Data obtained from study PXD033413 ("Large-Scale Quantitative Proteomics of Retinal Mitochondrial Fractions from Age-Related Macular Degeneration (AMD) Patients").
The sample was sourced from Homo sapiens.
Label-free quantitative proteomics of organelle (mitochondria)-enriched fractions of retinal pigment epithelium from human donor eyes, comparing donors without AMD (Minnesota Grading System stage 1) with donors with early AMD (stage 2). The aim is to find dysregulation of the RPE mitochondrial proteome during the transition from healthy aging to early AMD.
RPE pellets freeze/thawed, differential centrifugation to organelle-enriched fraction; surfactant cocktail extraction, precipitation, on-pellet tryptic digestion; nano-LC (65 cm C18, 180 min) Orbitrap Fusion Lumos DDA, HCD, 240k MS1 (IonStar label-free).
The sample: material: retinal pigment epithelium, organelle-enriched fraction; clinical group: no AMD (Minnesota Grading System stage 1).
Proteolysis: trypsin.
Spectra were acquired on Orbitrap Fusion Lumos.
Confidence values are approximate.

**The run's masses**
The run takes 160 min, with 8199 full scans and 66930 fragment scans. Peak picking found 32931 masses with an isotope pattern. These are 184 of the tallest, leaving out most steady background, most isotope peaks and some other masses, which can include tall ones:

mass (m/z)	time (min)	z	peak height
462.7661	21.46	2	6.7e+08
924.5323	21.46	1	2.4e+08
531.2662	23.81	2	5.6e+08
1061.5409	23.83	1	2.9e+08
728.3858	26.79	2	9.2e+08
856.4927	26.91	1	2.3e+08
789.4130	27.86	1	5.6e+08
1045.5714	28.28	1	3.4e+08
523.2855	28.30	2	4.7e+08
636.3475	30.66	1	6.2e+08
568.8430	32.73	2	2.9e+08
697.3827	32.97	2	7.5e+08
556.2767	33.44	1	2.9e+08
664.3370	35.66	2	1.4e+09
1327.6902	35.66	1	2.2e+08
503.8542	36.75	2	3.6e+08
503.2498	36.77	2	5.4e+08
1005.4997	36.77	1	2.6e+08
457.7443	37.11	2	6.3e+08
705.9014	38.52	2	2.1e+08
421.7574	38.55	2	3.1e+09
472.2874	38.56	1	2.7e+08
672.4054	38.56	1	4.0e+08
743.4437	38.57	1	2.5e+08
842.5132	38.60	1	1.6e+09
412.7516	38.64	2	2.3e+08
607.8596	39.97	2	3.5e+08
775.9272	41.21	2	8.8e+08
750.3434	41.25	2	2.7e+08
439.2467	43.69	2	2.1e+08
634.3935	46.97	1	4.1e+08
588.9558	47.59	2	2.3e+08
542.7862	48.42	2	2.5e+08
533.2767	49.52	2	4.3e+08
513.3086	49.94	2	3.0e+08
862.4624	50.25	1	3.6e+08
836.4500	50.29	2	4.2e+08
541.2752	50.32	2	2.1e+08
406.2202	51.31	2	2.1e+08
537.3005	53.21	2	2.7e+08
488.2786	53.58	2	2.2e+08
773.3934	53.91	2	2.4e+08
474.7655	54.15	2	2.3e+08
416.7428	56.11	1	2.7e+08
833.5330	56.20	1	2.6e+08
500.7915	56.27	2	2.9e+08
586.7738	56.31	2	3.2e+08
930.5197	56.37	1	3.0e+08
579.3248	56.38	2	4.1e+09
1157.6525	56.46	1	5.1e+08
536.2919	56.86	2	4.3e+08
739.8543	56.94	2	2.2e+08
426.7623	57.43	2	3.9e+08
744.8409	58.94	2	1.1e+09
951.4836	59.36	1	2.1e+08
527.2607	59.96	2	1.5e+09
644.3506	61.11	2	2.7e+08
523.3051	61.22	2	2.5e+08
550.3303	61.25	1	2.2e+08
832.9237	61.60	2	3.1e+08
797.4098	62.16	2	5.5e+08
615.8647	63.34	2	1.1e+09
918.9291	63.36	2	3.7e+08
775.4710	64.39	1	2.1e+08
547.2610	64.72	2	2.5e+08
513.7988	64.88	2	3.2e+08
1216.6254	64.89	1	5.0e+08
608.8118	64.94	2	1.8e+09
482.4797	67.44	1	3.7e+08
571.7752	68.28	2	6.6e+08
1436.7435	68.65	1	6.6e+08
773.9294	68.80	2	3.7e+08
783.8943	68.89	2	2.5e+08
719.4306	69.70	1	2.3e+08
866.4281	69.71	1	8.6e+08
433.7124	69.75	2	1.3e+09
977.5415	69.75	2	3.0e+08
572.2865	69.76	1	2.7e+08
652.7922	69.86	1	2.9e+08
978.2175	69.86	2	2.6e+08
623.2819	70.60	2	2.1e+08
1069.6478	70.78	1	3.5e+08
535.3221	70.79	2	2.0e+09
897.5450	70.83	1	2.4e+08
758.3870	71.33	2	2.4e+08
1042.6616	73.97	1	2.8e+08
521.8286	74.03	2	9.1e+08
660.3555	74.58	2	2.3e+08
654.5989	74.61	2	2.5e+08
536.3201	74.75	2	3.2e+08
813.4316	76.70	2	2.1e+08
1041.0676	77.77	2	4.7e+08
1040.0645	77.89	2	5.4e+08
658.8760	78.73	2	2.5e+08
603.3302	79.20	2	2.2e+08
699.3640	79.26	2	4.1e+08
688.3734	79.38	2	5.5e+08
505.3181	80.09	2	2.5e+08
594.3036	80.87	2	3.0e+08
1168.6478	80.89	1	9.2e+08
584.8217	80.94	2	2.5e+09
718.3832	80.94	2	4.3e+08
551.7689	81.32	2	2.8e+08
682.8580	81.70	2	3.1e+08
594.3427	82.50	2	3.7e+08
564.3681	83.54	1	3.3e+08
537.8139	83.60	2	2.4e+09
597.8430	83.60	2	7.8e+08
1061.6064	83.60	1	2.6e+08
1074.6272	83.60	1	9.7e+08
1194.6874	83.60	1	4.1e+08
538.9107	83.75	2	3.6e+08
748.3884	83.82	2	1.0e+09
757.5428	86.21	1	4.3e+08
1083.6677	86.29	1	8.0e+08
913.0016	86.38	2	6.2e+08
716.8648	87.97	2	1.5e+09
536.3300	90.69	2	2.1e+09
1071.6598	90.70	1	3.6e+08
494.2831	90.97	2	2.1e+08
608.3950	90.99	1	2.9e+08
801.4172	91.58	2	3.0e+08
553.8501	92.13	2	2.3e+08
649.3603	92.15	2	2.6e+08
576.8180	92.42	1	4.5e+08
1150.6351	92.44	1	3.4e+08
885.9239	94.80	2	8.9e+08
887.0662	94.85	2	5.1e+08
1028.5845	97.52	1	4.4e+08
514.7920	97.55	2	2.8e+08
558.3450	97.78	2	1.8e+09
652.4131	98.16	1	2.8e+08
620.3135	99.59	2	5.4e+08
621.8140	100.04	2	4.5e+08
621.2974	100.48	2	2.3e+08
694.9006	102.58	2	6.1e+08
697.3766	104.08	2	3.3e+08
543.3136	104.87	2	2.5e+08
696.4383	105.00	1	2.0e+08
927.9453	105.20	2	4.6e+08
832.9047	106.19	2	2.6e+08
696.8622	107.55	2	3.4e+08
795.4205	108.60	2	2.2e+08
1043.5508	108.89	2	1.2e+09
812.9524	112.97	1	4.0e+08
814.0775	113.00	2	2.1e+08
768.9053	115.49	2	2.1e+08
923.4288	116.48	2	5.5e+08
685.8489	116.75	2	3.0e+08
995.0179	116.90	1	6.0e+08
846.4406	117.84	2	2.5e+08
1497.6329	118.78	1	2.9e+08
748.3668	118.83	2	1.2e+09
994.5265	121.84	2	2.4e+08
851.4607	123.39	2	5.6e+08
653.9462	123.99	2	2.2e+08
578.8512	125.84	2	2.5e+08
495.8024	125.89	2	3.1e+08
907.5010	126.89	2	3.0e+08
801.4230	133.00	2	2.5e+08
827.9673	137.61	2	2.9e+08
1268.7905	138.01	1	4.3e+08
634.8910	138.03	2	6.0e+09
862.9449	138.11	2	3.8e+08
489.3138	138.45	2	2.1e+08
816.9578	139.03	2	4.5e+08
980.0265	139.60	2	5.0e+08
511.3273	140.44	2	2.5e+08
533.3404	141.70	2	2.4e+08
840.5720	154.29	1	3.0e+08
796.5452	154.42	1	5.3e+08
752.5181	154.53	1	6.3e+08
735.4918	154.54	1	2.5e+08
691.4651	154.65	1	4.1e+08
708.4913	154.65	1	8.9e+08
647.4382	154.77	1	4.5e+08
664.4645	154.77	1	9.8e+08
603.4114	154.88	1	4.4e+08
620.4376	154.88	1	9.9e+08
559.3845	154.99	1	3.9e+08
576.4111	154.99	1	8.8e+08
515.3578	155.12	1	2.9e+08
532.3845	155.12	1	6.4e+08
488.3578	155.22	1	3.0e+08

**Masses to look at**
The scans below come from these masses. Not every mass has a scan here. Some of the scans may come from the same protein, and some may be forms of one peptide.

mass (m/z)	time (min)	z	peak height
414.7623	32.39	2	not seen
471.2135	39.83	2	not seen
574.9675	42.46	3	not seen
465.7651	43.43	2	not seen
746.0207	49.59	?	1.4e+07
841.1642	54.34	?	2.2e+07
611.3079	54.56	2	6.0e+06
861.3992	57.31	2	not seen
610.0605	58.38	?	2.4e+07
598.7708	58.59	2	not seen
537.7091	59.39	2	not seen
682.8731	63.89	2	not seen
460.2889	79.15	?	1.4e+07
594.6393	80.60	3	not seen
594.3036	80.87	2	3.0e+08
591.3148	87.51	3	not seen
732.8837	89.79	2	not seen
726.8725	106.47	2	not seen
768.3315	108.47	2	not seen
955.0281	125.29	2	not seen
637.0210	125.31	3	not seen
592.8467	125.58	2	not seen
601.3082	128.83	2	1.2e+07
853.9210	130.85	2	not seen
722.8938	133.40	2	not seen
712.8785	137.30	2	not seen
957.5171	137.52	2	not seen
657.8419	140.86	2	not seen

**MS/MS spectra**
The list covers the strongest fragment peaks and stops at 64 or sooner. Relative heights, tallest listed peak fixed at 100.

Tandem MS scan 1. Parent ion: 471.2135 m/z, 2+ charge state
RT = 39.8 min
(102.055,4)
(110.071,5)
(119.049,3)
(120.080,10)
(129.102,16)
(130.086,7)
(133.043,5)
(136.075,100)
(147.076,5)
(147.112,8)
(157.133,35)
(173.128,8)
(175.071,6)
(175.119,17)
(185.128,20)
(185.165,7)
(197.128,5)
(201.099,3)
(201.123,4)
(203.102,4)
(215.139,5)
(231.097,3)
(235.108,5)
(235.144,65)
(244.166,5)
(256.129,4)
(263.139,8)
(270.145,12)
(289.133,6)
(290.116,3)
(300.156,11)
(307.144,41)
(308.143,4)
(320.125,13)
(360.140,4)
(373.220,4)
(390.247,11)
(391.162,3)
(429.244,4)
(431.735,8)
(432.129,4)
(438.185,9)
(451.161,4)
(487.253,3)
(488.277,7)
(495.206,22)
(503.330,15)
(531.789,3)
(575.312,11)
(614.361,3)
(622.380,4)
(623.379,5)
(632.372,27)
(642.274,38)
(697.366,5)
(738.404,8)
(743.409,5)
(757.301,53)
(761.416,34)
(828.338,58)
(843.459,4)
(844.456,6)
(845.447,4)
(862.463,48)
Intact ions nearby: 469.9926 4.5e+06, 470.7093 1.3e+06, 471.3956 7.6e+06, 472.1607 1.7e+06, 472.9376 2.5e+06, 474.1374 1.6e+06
Sequence: IADFGMC[Carbamidomethyl]K - very high, 98%
From: Protein kinase C beta type (PRKCB, P05771) (or a close relative)
Annotation: 120.080 = imm(F) | 129.102 = y1-18 | 130.086 = y1-17 | 133.043 = imm(C(cam)) | 147.112 = y1 | 157.133 = a2 | 185.128 = b2 | 289.133 = y2-18 | 290.116 = y2-17 | 300.156 = b3 | 307.144 = y2 | 320.125 = int DFG | 391.162 = int ADFG | 438.185 = y3 | 451.161 = int DFGM | 495.206 = y4 | 642.274 = y5 | 757.301 = y6 | 828.338 = y7

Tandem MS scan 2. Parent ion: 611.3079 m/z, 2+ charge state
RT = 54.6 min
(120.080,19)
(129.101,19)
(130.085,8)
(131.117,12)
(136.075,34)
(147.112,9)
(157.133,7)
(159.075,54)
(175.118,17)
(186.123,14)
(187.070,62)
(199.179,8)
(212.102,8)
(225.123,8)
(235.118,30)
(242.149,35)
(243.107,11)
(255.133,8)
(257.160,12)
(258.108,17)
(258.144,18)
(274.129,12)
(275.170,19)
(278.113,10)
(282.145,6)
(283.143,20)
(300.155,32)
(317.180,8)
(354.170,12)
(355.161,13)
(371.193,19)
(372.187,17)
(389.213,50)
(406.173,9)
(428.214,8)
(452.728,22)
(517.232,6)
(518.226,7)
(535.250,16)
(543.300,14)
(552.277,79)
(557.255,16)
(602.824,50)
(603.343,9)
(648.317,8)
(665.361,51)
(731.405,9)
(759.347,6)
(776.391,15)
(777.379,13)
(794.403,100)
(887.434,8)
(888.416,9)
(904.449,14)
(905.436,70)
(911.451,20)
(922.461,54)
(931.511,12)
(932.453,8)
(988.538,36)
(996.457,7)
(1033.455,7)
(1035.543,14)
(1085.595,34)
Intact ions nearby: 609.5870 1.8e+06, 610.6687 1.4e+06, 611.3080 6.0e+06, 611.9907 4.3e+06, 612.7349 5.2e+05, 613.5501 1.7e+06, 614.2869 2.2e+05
Sequence: DALQEIYNQK - very high, 99%
From: 1-acyl-sn-glycerol-3-phosphate acyltransferase gamma (AGPAT3, Q9NRZ7)
Annotation: 129.101 = y1-18 | 130.085 = y1-17 | 136.075 = imm(Y) | 147.112 = y1 | 159.075 = a2 | 187.070 = b2 | 242.149 = int LQ | 243.107 = int NQ | 257.160 = y2-18 | 258.108 = int QE | 258.144 = y2-17 | 275.170 = y2 | 278.113 = int YN | 282.145 = b3-18 | 300.155 = b3 | 371.193 = int LQE | 372.187 = y3-17 | 389.213 = y3 | 406.173 = int YNQ | 428.214 = b4 | 452.728 = y7-18^2+ | 535.250 = y4-17 | 552.277 = y4 | 557.255 = b5 | 665.361 = y5 | 776.391 = y6-18 | 777.379 = y6-17 | 794.403 = y6 | 904.449 = y7-18 | 905.436 = y7-17 | 922.461 = y7 | 1035.543 = y8

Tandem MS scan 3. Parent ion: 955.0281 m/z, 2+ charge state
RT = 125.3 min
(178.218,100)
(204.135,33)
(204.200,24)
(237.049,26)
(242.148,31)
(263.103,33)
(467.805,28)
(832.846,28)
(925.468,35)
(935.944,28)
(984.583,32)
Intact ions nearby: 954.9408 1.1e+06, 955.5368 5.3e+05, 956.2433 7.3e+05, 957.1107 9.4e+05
Sequence: DFLLGEHLLLVGNQGVGK - low, 60%; else something else - low, 40%
From: von Willebrand factor A domain-containing protein 8 (VWA8, A3KMH1), if the peptide is right
Annotation: 204.135 = y2 | 263.103 = b2 | 925.468 = b8 | 984.583 = y10

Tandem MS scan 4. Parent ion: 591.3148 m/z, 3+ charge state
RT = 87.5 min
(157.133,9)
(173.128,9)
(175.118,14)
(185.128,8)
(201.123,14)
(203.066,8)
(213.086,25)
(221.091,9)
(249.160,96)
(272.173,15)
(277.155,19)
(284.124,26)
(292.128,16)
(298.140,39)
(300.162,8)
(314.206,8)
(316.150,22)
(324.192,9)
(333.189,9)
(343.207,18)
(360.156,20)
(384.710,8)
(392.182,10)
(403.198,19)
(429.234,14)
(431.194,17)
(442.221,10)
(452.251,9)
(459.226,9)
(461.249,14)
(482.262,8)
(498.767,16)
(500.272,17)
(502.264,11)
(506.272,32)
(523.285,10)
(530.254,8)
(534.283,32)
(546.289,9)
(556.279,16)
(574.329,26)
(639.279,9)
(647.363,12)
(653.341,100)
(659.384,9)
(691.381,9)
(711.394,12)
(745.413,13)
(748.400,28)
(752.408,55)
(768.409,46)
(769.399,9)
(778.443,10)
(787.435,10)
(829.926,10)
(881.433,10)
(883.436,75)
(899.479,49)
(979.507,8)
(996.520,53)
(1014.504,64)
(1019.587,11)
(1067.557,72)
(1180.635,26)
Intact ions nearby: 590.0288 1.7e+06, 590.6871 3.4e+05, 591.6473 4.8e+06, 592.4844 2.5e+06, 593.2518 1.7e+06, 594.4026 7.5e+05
Sequence: LYDSLLALDGHIQSAR - very high, 99%
From: Claudin-19 (CLDN19, Q8N6F1)
Annotation: 157.133 = int LA-28 | 173.128 = int SL-28 | 175.118 = y1 | 185.128 = int LA | 201.123 = int SL | 203.066 = int DS | 249.160 = a2 | 277.155 = b2 | 298.140 = int DSL-18 | 314.206 = int SLL | 316.150 = int DSL | 333.189 = y3 | 384.710 = y7^2+ | 392.182 = b3 | 429.234 = int DSLL | 442.221 = y8^2+ | 461.249 = y4 | 498.767 = y9^2+ | 534.283 = y10^2+ | 574.329 = y5 | 647.363 = y12^2+ | 711.394 = y6 | 748.400 = y14^2+ | 768.409 = y7 | 829.926 = y15^2+ | 883.436 = y8 | 996.520 = y9 | 1067.557 = y10 | 1180.635 = y11

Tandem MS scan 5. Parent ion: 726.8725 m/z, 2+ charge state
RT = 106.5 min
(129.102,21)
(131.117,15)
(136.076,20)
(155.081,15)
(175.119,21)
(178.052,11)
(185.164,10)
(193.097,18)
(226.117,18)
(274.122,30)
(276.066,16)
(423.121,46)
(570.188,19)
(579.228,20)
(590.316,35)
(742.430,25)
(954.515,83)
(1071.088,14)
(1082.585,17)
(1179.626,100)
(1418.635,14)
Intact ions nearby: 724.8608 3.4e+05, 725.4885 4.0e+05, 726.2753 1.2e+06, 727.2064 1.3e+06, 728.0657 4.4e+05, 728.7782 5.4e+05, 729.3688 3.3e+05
Sequence: IC[Carbamidomethyl]PGAPDFLAHVR - high, 90%
From: Catechol O-methyltransferase (COMT, P21964)
Annotation: 155.081 = int PG | 175.119 = y1 | 226.117 = int PGA | 274.122 = b2 | 590.316 = y11^2+ | 742.430 = y6 | 954.515 = y8 | 1179.626 = y11

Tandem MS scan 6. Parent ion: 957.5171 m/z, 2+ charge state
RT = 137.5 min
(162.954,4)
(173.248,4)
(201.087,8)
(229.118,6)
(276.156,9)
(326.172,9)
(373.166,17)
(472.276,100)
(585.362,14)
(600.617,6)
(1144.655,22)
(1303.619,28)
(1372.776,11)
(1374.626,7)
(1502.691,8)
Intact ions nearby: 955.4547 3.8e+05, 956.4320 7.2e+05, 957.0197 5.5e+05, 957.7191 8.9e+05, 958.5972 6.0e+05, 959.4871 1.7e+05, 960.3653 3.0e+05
Sequence: ATQPMKSVLWWLPVEK at M+1 - low, 55%; else something else - low, 45%
From: Inactive C-alpha-formylglycine-generating enzyme 2 (SUMF2, Q8NBJ7), if the peptide is right
Annotation: 229.118 = int VE | 276.156 = y2 | 326.172 = int PVE | 373.166 = int WW | 472.276 = y4 | 585.362 = y5

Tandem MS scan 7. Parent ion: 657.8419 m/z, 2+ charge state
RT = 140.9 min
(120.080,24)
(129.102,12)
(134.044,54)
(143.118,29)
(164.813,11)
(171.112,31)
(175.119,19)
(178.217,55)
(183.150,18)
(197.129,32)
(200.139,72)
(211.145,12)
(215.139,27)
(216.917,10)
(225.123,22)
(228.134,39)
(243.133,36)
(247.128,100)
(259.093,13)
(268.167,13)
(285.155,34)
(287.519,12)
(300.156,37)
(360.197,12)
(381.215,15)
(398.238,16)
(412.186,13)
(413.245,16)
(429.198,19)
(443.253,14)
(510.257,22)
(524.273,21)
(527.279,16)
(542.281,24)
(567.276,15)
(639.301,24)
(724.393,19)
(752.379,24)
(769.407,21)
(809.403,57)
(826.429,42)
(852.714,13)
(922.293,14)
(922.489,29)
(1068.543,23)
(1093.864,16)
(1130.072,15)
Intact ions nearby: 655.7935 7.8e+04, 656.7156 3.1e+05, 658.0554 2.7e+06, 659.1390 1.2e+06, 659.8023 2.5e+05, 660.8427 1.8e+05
Sequence: NLGLEELGIELD - very high, 99%
From: Dihydrolipoyl dehydrogenase, mitochondrial (DLD, P09622)
Annotation: 134.044 = y1 | 143.118 = int LG-28 | 171.112 = int LG | 200.139 = a2 | 215.139 = int LE-28 | 225.123 = int LE-18 | 228.134 = b2 | 243.133 = int LE | 247.128 = y2 | 259.093 = int EE | 285.155 = b3 | 300.156 = int GLE | 381.215 = b4-17 | 398.238 = b4 | 429.198 = int GLEE | 510.257 = b5-17 | 527.279 = b5 | 639.301 = b6-17 | 752.379 = b7-17 | 769.407 = b7 | 809.403 = b8-17 | 826.429 = b8 | 922.489 = b9-17 | 1068.543 = b10

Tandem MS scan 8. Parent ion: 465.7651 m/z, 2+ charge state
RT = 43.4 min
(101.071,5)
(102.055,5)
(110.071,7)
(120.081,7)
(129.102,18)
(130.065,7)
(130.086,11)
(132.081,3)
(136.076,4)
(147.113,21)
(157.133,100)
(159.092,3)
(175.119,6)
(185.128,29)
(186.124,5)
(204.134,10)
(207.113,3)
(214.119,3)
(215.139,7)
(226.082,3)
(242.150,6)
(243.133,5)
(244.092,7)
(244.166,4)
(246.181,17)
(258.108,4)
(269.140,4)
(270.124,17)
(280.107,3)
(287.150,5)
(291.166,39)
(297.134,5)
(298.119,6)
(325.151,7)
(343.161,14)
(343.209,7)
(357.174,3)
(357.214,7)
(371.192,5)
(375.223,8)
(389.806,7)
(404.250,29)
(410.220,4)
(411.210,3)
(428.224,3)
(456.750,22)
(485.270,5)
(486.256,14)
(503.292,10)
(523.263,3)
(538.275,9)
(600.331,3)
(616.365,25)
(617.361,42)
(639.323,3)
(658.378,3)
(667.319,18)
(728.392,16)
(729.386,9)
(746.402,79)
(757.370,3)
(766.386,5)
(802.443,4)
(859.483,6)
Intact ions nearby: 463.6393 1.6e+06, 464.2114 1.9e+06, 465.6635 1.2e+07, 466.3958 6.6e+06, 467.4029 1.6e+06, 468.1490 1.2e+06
Sequence: ALENVLSGK - very high, 99%
From: NADH dehydrogenase [ubiquinone] 1 alpha subcomplex subunit 2 (NDUFA2, O43678)
Annotation: 102.055 = imm(E) | 129.102 = y1-18 | 130.086 = y1-17 | 147.113 = y1 | 157.133 = a2 | 185.128 = b2 | 186.124 = y2-18 | 204.134 = y2 | 214.119 = int NV | 215.139 = int LE-28 | 226.082 = int EN-18 | 243.133 = int LE | 244.092 = int EN | 291.166 = y3 | 325.151 = int ENV-18 | 343.161 = int ENV | 357.174 = int LEN | 357.214 = int VLSG | 404.250 = y4 | 600.331 = y6-17 | 617.361 = y6 | 728.392 = y7-18 | 746.402 = y7 | 859.483 = y8

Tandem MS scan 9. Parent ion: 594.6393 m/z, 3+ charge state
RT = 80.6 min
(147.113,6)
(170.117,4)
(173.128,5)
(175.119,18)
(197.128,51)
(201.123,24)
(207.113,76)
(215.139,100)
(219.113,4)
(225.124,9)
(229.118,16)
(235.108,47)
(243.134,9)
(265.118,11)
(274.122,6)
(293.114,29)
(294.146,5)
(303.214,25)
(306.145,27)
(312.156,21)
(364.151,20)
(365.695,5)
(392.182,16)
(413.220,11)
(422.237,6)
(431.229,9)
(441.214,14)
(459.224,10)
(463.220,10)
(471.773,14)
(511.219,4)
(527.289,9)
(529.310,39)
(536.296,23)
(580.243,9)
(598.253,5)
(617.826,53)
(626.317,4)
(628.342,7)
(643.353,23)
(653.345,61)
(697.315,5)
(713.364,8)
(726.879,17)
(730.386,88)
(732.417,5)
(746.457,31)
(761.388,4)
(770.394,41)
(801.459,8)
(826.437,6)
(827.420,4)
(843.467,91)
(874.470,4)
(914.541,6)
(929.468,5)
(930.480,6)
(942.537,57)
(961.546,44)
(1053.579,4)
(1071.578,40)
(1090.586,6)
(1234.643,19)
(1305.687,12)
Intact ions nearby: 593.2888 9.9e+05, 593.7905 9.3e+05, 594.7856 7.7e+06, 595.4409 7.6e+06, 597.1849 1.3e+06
Sequence: EISFAYEVLSNPEKR - very high, 99%
From: DnaJ homolog subfamily A member 2 (DNAJA2, O60884)
Annotation: 173.128 = int IS-28 | 175.119 = y1 | 201.123 = int IS | 207.113 = int SF-28 | 215.139 = a2 | 219.113 = int FA | 225.124 = b2-18 | 229.118 = int EV | 235.108 = int SF | 243.134 = b2 | 265.118 = int YE-28 | 293.114 = int YE | 303.214 = y2 | 306.145 = int SFA | 312.156 = b3-18 | 364.151 = int AYE | 365.695 = y6^2+ | 392.182 = int YEV | 422.237 = y7^2+ | 459.224 = b4-18 | 463.220 = int AYEV | 471.773 = y8^2+ | 511.219 = int FAYE | 527.289 = y9-18^2+ | 529.310 = y4 | 536.296 = y9^2+ | 617.826 = y10^2+ | 643.353 = y5 | 653.345 = y11^2+ | 713.364 = y6-17 | 726.879 = y12^2+ | 730.386 = y6 | 761.388 = y13-18^2+ | 770.394 = y13^2+ | 826.437 = y7-17 | 843.467 = y7 | 942.537 = y8 | 1053.579 = y9-18 | 1071.578 = y9 | 1234.643 = y10 | 1305.687 = y11

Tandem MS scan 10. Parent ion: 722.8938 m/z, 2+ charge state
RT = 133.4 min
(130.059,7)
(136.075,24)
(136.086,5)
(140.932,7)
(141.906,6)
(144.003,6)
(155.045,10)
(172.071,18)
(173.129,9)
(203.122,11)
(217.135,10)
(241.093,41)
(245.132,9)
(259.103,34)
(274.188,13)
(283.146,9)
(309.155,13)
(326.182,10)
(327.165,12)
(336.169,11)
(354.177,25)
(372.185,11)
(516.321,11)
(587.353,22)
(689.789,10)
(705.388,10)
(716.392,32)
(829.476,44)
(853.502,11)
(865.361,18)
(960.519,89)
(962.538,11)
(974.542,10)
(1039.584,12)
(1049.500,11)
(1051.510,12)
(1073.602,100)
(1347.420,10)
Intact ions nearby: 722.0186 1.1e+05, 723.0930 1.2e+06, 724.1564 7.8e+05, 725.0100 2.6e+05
Sequence: GNSIIMLEALERV - very high, 99%
From: Putative small nuclear ribonucleoprotein G-like protein 15 (SNRPGP15, A8MWD9) (or a close relative)
Annotation: 155.045 = b2-17 | 172.071 = b2 | 217.135 = int IM-28 | 241.093 = b3-18 | 245.132 = int IM | 259.103 = b3 | 274.188 = y2 | 354.177 = b4-18 | 372.185 = b4 | 516.321 = y4 | 587.353 = y5 | 716.392 = y6 | 829.476 = y7 | 960.519 = y8 | 1073.602 = y9

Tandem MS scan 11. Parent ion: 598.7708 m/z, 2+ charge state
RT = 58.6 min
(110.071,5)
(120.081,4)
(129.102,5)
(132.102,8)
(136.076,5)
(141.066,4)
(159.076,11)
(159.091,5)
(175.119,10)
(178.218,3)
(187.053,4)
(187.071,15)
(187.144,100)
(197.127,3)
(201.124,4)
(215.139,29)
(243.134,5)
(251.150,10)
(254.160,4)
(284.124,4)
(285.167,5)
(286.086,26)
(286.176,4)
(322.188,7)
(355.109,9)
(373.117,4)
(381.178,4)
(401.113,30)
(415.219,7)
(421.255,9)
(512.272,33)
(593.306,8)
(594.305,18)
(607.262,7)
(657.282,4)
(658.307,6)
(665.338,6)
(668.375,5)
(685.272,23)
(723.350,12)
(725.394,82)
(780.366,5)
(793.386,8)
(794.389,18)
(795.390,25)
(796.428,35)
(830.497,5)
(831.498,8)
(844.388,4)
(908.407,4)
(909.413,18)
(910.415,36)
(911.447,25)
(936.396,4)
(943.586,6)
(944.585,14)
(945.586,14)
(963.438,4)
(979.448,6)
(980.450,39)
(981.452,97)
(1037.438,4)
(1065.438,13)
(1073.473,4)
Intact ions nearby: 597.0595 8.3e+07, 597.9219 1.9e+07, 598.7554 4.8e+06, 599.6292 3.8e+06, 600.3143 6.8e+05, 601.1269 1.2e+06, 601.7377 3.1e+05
Sequence: C[Pyro-carbamidomethyl]AADAGRPPGEL - moderate, 70%; else something else - very low, 30%
From: Inactive C-alpha-formylglycine-generating enzyme 2 (SUMF2, Q8NBJ7), if the peptide is right
Annotation: 132.102 = y1 | 187.053 = a2 | 243.134 = y2-18 | 284.124 = int PGE | 285.167 = int AGR | 286.086 = b3 | 373.117 = a4 | 381.178 = int PPGE | 401.113 = b4 | 415.219 = y4 | 512.272 = y5 | 657.282 = a7 | 668.375 = y6 | 685.272 = b7 | 725.394 = y7 | 796.428 = y8 | 908.407 = a10 | 936.396 = b10 | 1065.438 = b11

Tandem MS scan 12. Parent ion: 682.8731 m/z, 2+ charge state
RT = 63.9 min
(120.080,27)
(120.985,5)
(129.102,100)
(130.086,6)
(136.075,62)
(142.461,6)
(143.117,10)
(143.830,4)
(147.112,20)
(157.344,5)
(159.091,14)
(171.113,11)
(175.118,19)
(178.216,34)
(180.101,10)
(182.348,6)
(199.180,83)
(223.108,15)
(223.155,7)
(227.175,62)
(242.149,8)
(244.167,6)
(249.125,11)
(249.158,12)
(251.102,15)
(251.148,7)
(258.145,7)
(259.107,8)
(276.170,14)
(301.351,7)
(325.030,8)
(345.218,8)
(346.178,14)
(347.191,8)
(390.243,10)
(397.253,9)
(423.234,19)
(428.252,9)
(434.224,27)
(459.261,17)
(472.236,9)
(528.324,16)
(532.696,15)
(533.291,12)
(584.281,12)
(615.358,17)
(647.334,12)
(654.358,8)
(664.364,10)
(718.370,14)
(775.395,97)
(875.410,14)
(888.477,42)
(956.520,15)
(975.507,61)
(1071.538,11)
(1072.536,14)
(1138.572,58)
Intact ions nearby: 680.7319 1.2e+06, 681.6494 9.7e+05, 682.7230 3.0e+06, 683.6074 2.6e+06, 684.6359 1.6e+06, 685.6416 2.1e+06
Sequence: LLYSIGANVSAEK - very high, 99%
From: von Willebrand factor A domain-containing protein 8 (VWA8, A3KMH1)
Annotation: 129.102 = y1-18 | 130.086 = y1-17 | 136.075 = imm(Y) | 143.117 = int IG-28 | 147.112 = y1 | 171.113 = int IG | 199.180 = a2 | 223.108 = int YS-28 | 227.175 = b2 | 242.149 = int IGA | 251.102 = int YS | 258.145 = y2-18 | 347.191 = y3 | 434.224 = y4 | 459.261 = b4-18 | 533.291 = y5 | 647.334 = y6 | 718.370 = y7 | 775.395 = y8 | 888.477 = y9 | 975.507 = y10 | 1138.572 = y11

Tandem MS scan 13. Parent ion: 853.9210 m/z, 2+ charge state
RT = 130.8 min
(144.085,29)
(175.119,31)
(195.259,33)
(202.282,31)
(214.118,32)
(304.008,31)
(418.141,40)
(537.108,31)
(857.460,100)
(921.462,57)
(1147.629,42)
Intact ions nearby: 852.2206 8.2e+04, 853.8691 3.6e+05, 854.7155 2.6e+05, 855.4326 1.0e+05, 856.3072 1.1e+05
Sequence: AAAAC[Carbamidomethyl]DLLGC[Carbamidomethyl]LGM[Oxidation]VIR - high, 90%
From: G-protein coupled receptor 143 (GPR143, P51810)
Annotation: 175.119 = y1 | 214.118 = b3 | 418.141 = int AAC[Carbamidomethyl]D | 857.460 = y8-64 | 921.462 = y8 | 1147.629 = y10

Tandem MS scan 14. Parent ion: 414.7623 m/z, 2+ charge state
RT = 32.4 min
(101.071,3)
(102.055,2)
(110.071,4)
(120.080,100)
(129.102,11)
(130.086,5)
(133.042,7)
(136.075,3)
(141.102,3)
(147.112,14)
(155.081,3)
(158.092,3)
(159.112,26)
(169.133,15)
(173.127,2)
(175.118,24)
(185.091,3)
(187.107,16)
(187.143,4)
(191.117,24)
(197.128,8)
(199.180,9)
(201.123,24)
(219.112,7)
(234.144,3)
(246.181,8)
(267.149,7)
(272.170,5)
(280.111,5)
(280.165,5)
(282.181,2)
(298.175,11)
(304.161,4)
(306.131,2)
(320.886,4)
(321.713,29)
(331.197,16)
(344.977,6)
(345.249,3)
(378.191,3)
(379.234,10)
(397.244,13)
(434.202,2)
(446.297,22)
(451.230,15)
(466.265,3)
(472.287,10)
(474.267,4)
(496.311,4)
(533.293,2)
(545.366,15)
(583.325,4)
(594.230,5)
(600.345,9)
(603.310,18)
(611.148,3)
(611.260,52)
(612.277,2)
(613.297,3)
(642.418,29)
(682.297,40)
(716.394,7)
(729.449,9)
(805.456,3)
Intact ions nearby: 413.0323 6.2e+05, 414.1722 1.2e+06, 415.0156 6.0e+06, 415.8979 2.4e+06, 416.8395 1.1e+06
Sequence: VSPVTVVK - very high, 99%
From: Lysoplasmalogenase TMEM86A (TMEM86A, Q8N2M4)
Annotation: 129.102 = y1-18 | 130.086 = y1-17 | 147.112 = y1 | 159.112 = a2 | 187.107 = b2 | 246.181 = y2 | 280.165 = int PVT-18 | 298.175 = int PVT | 321.713 = y6^2+ | 345.249 = y3 | 397.244 = int PVTV | 446.297 = y4 | 466.265 = b5-18 | 496.311 = int PVTVV | 545.366 = y5 | 642.418 = y6 | 729.449 = y7

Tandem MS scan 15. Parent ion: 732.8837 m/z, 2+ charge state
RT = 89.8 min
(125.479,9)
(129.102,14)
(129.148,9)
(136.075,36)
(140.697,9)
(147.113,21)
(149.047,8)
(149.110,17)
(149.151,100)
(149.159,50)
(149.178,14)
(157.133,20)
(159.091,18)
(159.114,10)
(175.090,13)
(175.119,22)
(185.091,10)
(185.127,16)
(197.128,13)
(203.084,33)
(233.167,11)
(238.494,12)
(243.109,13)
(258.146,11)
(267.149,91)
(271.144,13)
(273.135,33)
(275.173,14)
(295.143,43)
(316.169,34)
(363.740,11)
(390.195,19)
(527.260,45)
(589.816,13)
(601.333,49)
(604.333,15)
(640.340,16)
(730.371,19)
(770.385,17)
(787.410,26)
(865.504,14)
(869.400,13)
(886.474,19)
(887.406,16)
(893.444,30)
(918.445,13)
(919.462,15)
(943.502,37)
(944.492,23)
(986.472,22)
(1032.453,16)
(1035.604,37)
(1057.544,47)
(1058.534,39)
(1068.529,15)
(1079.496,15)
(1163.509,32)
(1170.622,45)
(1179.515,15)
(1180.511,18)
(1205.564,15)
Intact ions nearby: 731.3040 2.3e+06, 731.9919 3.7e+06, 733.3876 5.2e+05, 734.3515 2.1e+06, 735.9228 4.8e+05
Sequence: FFLNGVFIHDQK - very high, 99%
From: Cell cycle progression protein 1 (CCPG1, Q9ULG6)
Annotation: 129.102 = y1-18 | 147.113 = y1 | 258.146 = y2-17 | 267.149 = a2 | 275.173 = y2 | 295.143 = b2 | 390.195 = y3 | 527.260 = y4 | 640.340 = y5 | 770.385 = y6-17 | 787.410 = y6 | 886.474 = y7 | 943.502 = y8 | 1057.544 = y9 | 1058.534 = b9-17 | 1170.622 = y10

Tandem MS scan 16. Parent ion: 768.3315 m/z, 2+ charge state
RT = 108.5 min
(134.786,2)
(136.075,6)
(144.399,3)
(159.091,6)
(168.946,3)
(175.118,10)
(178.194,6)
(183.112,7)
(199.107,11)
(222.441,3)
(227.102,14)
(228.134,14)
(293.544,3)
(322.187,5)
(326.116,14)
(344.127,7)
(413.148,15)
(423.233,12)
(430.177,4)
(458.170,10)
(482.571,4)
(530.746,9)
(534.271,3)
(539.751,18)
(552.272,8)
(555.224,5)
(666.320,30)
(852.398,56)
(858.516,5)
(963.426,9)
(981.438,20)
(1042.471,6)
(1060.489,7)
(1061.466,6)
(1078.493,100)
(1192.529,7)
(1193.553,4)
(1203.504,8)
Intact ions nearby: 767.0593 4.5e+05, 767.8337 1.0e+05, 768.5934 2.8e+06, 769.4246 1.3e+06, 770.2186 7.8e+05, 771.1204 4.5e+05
Sequence: C[Pyro-carbamidomethyl]SLNPEWNETFR - moderate, 70%; else something else - very low, 30%
From: Protein kinase C beta type (PRKCB, P05771), if the peptide is right
Annotation: 159.091 = imm(W) | 175.118 = y1 | 199.107 = int PE-28 | 227.102 = int PE | 228.134 = int LN | 322.187 = y2 | 326.116 = b3-18 | 344.127 = b3 | 423.233 = y3 | 430.177 = a4 | 458.170 = b4 | 530.746 = y8-18^2+ | 534.271 = y4-18 | 539.751 = y8^2+ | 552.272 = y4 | 555.224 = b5 | 666.320 = y5 | 852.398 = y6 | 963.426 = y7-18 | 981.438 = y7 | 1060.489 = y8-18 | 1061.466 = y8-17 | 1078.493 = y8 | 1192.529 = y9

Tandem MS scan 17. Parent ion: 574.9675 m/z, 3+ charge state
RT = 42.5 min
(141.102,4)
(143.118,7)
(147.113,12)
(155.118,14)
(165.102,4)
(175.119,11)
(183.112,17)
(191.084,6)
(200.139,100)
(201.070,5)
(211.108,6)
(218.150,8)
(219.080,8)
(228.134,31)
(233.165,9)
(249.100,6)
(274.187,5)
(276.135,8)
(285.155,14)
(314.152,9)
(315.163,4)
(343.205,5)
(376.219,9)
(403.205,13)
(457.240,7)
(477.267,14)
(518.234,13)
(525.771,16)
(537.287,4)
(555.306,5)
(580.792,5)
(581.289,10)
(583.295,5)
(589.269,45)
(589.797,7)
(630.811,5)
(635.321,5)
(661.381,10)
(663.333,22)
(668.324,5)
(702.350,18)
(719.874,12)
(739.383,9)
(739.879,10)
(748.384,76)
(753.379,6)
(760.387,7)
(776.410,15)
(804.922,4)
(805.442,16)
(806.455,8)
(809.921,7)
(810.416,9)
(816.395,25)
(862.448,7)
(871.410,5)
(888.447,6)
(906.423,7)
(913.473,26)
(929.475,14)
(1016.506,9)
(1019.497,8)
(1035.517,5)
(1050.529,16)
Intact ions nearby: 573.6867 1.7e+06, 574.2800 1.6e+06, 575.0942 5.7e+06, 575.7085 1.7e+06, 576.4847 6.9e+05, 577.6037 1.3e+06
Sequence: NLGLFQHHDAITGTAK - very high, 99%
From: Alpha-mannosidase 2 (MAN2A1, Q16706)
Annotation: 147.113 = y1 | 200.139 = a2 | 211.108 = b2-17 | 218.150 = y2 | 228.134 = b2 | 276.135 = int FQ | 285.155 = b3 | 376.219 = y4 | 457.240 = y9^2+ | 477.267 = y5 | 525.771 = y10^2+ | 580.792 = y11-18^2+ | 581.289 = y11-17^2+ | 589.797 = y11^2+ | 661.381 = y7 | 663.333 = y12^2+ | 719.874 = y13^2+ | 739.383 = y14-18^2+ | 739.879 = y14-17^2+ | 748.384 = y14^2+ | 753.379 = b14^2+ | 776.410 = y8 | 804.922 = y15^2+ | 913.473 = y9 | 929.475 = b8-18 | 1050.529 = y10
Probable second peptide in the scan: MSLNIADNNR [z=2] - 175.119 = y1 | 219.080 = b2 | 403.205 = y3 | 518.234 = y4 | 589.269 = y5 | 702.350 = y6 | 816.395 = y7 | 1016.506 = y9

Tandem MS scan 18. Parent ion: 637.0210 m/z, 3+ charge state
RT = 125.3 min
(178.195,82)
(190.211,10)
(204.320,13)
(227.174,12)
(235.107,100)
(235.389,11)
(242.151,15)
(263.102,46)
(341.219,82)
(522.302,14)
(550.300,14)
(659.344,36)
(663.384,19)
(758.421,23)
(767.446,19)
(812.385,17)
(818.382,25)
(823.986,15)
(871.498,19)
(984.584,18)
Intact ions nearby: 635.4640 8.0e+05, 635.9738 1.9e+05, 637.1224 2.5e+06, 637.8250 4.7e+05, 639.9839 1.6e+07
Sequence: DFLLGEHLLLVGNQGVGK - high, 90%
From: von Willebrand factor A domain-containing protein 8 (VWA8, A3KMH1)
Annotation: 227.174 = int LL | 235.107 = a2 | 263.102 = b2 | 659.344 = y7 | 758.421 = y8 | 767.446 = y15^2+ | 812.385 = b7 | 823.986 = y16^2+ | 871.498 = y9 | 984.584 = y10

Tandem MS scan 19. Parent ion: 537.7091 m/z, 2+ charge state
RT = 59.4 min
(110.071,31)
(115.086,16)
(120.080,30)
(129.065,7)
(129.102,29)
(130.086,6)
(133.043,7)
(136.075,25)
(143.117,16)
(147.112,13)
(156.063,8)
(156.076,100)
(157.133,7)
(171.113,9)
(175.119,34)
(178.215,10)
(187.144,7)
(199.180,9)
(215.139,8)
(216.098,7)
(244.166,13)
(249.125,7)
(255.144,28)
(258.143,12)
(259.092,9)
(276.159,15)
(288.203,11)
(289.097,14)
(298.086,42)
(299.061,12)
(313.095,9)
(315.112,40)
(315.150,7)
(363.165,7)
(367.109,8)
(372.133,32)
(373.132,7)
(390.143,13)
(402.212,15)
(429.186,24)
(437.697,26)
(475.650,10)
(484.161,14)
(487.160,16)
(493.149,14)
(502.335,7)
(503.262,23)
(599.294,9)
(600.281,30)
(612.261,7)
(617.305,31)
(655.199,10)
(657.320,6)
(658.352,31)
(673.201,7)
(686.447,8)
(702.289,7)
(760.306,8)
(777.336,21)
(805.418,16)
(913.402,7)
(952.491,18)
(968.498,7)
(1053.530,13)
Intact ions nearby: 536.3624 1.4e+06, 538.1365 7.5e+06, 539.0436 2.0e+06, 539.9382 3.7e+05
Sequence: C[Pyro-carbamidomethyl]GPC[Carbamidomethyl]NTFVH - moderate, 75%; else something else - very low, 25%
Annotation: 110.071 = imm(H) | 120.080 = imm(F) | 133.043 = imm(C(cam)) | 156.076 = y1 | 216.098 = int NT | 249.125 = int TF | 255.144 = y2 | 298.086 = b3 | 315.112 = int GPC[Carbamidomethyl] | 363.165 = int NTF | 372.133 = int PC[Carbamidomethyl]N | 402.212 = y3 | 429.186 = y7-17^2+ | 437.697 = y7^2+ | 503.262 = y4 | 599.294 = y5-18 | 600.281 = y5-17 | 617.305 = y5 | 655.199 = b6-18 | 673.201 = b6 | 760.306 = y6-17 | 777.336 = y6 | 913.402 = y8-18

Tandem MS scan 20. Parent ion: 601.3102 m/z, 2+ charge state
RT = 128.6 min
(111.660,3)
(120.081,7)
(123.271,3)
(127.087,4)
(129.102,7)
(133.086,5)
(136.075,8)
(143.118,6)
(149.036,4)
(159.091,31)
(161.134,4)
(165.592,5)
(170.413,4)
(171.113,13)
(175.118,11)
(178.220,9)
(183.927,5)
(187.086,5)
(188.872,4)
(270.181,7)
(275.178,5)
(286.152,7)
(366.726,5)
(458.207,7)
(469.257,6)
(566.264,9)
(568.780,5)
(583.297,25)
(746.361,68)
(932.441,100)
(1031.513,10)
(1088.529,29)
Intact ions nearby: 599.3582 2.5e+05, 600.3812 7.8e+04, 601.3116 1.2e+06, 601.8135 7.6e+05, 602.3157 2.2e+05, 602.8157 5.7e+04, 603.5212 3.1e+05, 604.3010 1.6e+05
Sequence: LGVWYNFFR - very high, 99%
From: Peroxiredoxin-like 2A (PRXL2A, Q9BRX8)
Annotation: 120.081 = imm(F) | 136.075 = imm(Y) | 143.118 = a2 | 159.091 = imm(W) | 171.113 = b2 | 175.118 = y1 | 270.181 = b3 | 286.152 = int VW | 458.207 = y6-17^2+ | 469.257 = y3 | 566.264 = y4-17 | 583.297 = y4 | 746.361 = y5 | 932.441 = y6 | 1031.513 = y7 | 1088.529 = y8

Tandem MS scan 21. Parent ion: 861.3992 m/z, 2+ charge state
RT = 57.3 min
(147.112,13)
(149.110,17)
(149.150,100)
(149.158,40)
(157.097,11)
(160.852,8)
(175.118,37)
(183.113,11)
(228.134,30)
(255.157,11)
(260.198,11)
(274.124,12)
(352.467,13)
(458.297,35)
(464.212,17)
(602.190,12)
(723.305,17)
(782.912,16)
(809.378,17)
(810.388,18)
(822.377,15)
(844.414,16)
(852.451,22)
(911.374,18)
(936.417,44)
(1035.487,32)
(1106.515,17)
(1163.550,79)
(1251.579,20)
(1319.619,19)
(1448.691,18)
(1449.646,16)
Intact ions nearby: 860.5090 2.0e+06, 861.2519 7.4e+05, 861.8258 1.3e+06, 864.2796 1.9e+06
Sequence: LC[Carbamidomethyl]EGVGAVNVC[Carbamidomethyl]VSS[Formyl]SR - very low, 30%; else LC[Carbamidomethyl]EGVGAVNVC[Carbamidomethyl]VSSS[Formyl]R - very low, 30%; else LC[Carbamidomethyl]EGVGAVNVC[Carbamidomethyl]VS[Formyl]SSR - very low, 30%
The peaks do not settle the modification site.
Annotation (first sequence): 157.097 = int GV | 175.118 = y1 | 228.134 = int VGA | 274.124 = b2 | 464.212 = y4 | 723.305 = y6 | 822.377 = y7 | 936.417 = y8 | 1035.487 = y9 | 1106.515 = y10 | 1163.550 = y11 | 1319.619 = y13 | 1448.691 = y14

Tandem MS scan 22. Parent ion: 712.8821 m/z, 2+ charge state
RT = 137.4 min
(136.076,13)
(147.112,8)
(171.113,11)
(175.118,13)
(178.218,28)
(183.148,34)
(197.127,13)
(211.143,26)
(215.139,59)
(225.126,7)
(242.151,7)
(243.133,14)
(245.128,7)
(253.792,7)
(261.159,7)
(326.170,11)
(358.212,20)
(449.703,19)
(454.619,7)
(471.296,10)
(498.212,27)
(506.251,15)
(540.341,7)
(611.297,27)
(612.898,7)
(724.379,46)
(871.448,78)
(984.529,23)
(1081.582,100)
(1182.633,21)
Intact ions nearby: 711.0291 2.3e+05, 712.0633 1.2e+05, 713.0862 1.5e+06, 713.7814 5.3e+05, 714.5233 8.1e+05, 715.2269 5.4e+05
Sequence: EITPLFLIYC[Carbamidomethyl]R - very high, 99%
From: Desmoglein-4 (DSG4, Q86SJ6)
Annotation: 136.076 = imm(Y) | 175.118 = y1 | 183.148 = int PL-28 | 211.143 = int PL | 215.139 = a2 | 225.126 = b2-18 | 243.133 = b2 | 261.159 = int LF | 326.170 = b3-18 | 358.212 = int PLF | 471.296 = int PLFL | 498.212 = y3 | 611.297 = y4 | 724.379 = y5 | 871.448 = y6 | 984.529 = y7 | 1081.582 = y8 | 1182.633 = y9

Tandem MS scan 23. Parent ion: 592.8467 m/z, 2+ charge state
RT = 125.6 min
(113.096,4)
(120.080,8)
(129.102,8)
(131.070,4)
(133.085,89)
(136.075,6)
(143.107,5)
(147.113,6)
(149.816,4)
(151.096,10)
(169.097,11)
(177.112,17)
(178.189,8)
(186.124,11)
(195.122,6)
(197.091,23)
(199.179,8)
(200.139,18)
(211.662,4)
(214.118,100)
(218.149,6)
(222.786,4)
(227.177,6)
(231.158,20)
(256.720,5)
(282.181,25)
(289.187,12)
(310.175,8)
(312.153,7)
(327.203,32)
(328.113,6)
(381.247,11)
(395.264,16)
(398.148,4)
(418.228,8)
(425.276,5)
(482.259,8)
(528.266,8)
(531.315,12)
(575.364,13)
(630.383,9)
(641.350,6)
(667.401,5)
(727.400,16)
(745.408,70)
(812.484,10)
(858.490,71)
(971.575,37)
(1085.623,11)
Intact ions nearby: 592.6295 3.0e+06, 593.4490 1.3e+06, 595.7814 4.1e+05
Sequence: VNLLS[Formyl]VLEAAK - high, 90%
From: Peroxiredoxin-like 2A (PRXL2A, Q9BRX8)
Annotation: 129.102 = y1-18 | 147.113 = y1 | 186.124 = a2 | 197.091 = b2-17 | 199.179 = int LL-28 | 200.139 = y2-18 | 214.118 = b2 | 218.149 = y2 | 227.177 = int LL | 289.187 = y3 | 310.175 = b3-17 | 327.203 = b3 | 418.228 = y4 | 531.315 = y5 | 630.383 = y6 | 727.400 = y7-18 | 745.408 = y7 | 858.490 = y8 | 971.575 = y9 | 1085.623 = y10

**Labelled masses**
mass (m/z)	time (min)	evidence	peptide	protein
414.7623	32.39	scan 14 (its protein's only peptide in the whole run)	VSPVTVVK	TMEM86A (rests on one peptide)
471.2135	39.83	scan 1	IADFGMC[Carbamidomethyl]K	PRKCB (or a close relative)
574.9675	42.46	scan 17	NLGLFQHHDAITGTAK	MAN2A1
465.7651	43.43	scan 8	ALENVLSGK	NDUFA2
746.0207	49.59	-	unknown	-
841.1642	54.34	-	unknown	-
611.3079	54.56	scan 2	DALQEIYNQK	AGPAT3
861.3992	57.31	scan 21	LC[Carbamidomethyl]EGVGAVNVC[Carbamidomethyl]VSS[Formyl]SR (site uncertain)	-
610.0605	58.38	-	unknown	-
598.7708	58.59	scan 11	C[Pyro-carbamidomethyl]AADAGRPPGEL (uncertain)	SUMF2, if the peptide is right
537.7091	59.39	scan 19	C[Pyro-carbamidomethyl]GPC[Carbamidomethyl]NTFVH (uncertain)	-
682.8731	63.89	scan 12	LLYSIGANVSAEK	VWA8
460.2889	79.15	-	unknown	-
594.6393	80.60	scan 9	EISFAYEVLSNPEKR	DNAJA2
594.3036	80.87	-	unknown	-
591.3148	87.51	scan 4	LYDSLLALDGHIQSAR	CLDN19
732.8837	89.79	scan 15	FFLNGVFIHDQK	CCPG1
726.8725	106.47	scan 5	IC[Carbamidomethyl]PGAPDFLAHVR	COMT
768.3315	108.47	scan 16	C[Pyro-carbamidomethyl]SLNPEWNETFR (uncertain)	PRKCB, if the peptide is right
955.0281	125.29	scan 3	DFLLGEHLLLVGNQGVGK (uncertain)	VWA8, if the peptide is right
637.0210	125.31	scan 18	DFLLGEHLLLVGNQGVGK	VWA8
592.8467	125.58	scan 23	VNLLS[Formyl]VLEAAK	PRXL2A
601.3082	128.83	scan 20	LGVWYNFFR	PRXL2A
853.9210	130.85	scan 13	AAAAC[Carbamidomethyl]DLLGC[Carbamidomethyl]LGM[Oxidation]VIR	GPR143
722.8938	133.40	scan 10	GNSIIMLEALERV	SNRPGP15 (or a close relative)
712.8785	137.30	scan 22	EITPLFLIYC[Carbamidomethyl]R	DSG4
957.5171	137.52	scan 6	ATQPMKSVLWWLPVEK at M+1 (uncertain)	SUMF2, if the peptide is right
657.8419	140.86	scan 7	NLGLEELGIELD	DLD

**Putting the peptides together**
- Scans 12 and 18: 2 peptides of von Willebrand factor A domain-containing protein 8 (VWA8, A3KMH1). These scans cover residues 277-289 and 770-787 of its 1905 residues. Scan 3 may belong here too.
- Scans 20 and 23: 2 peptides of Peroxiredoxin-like 2A (PRXL2A, Q9BRX8). These scans cover residues 156-164 and 207-217 of its 229 residues.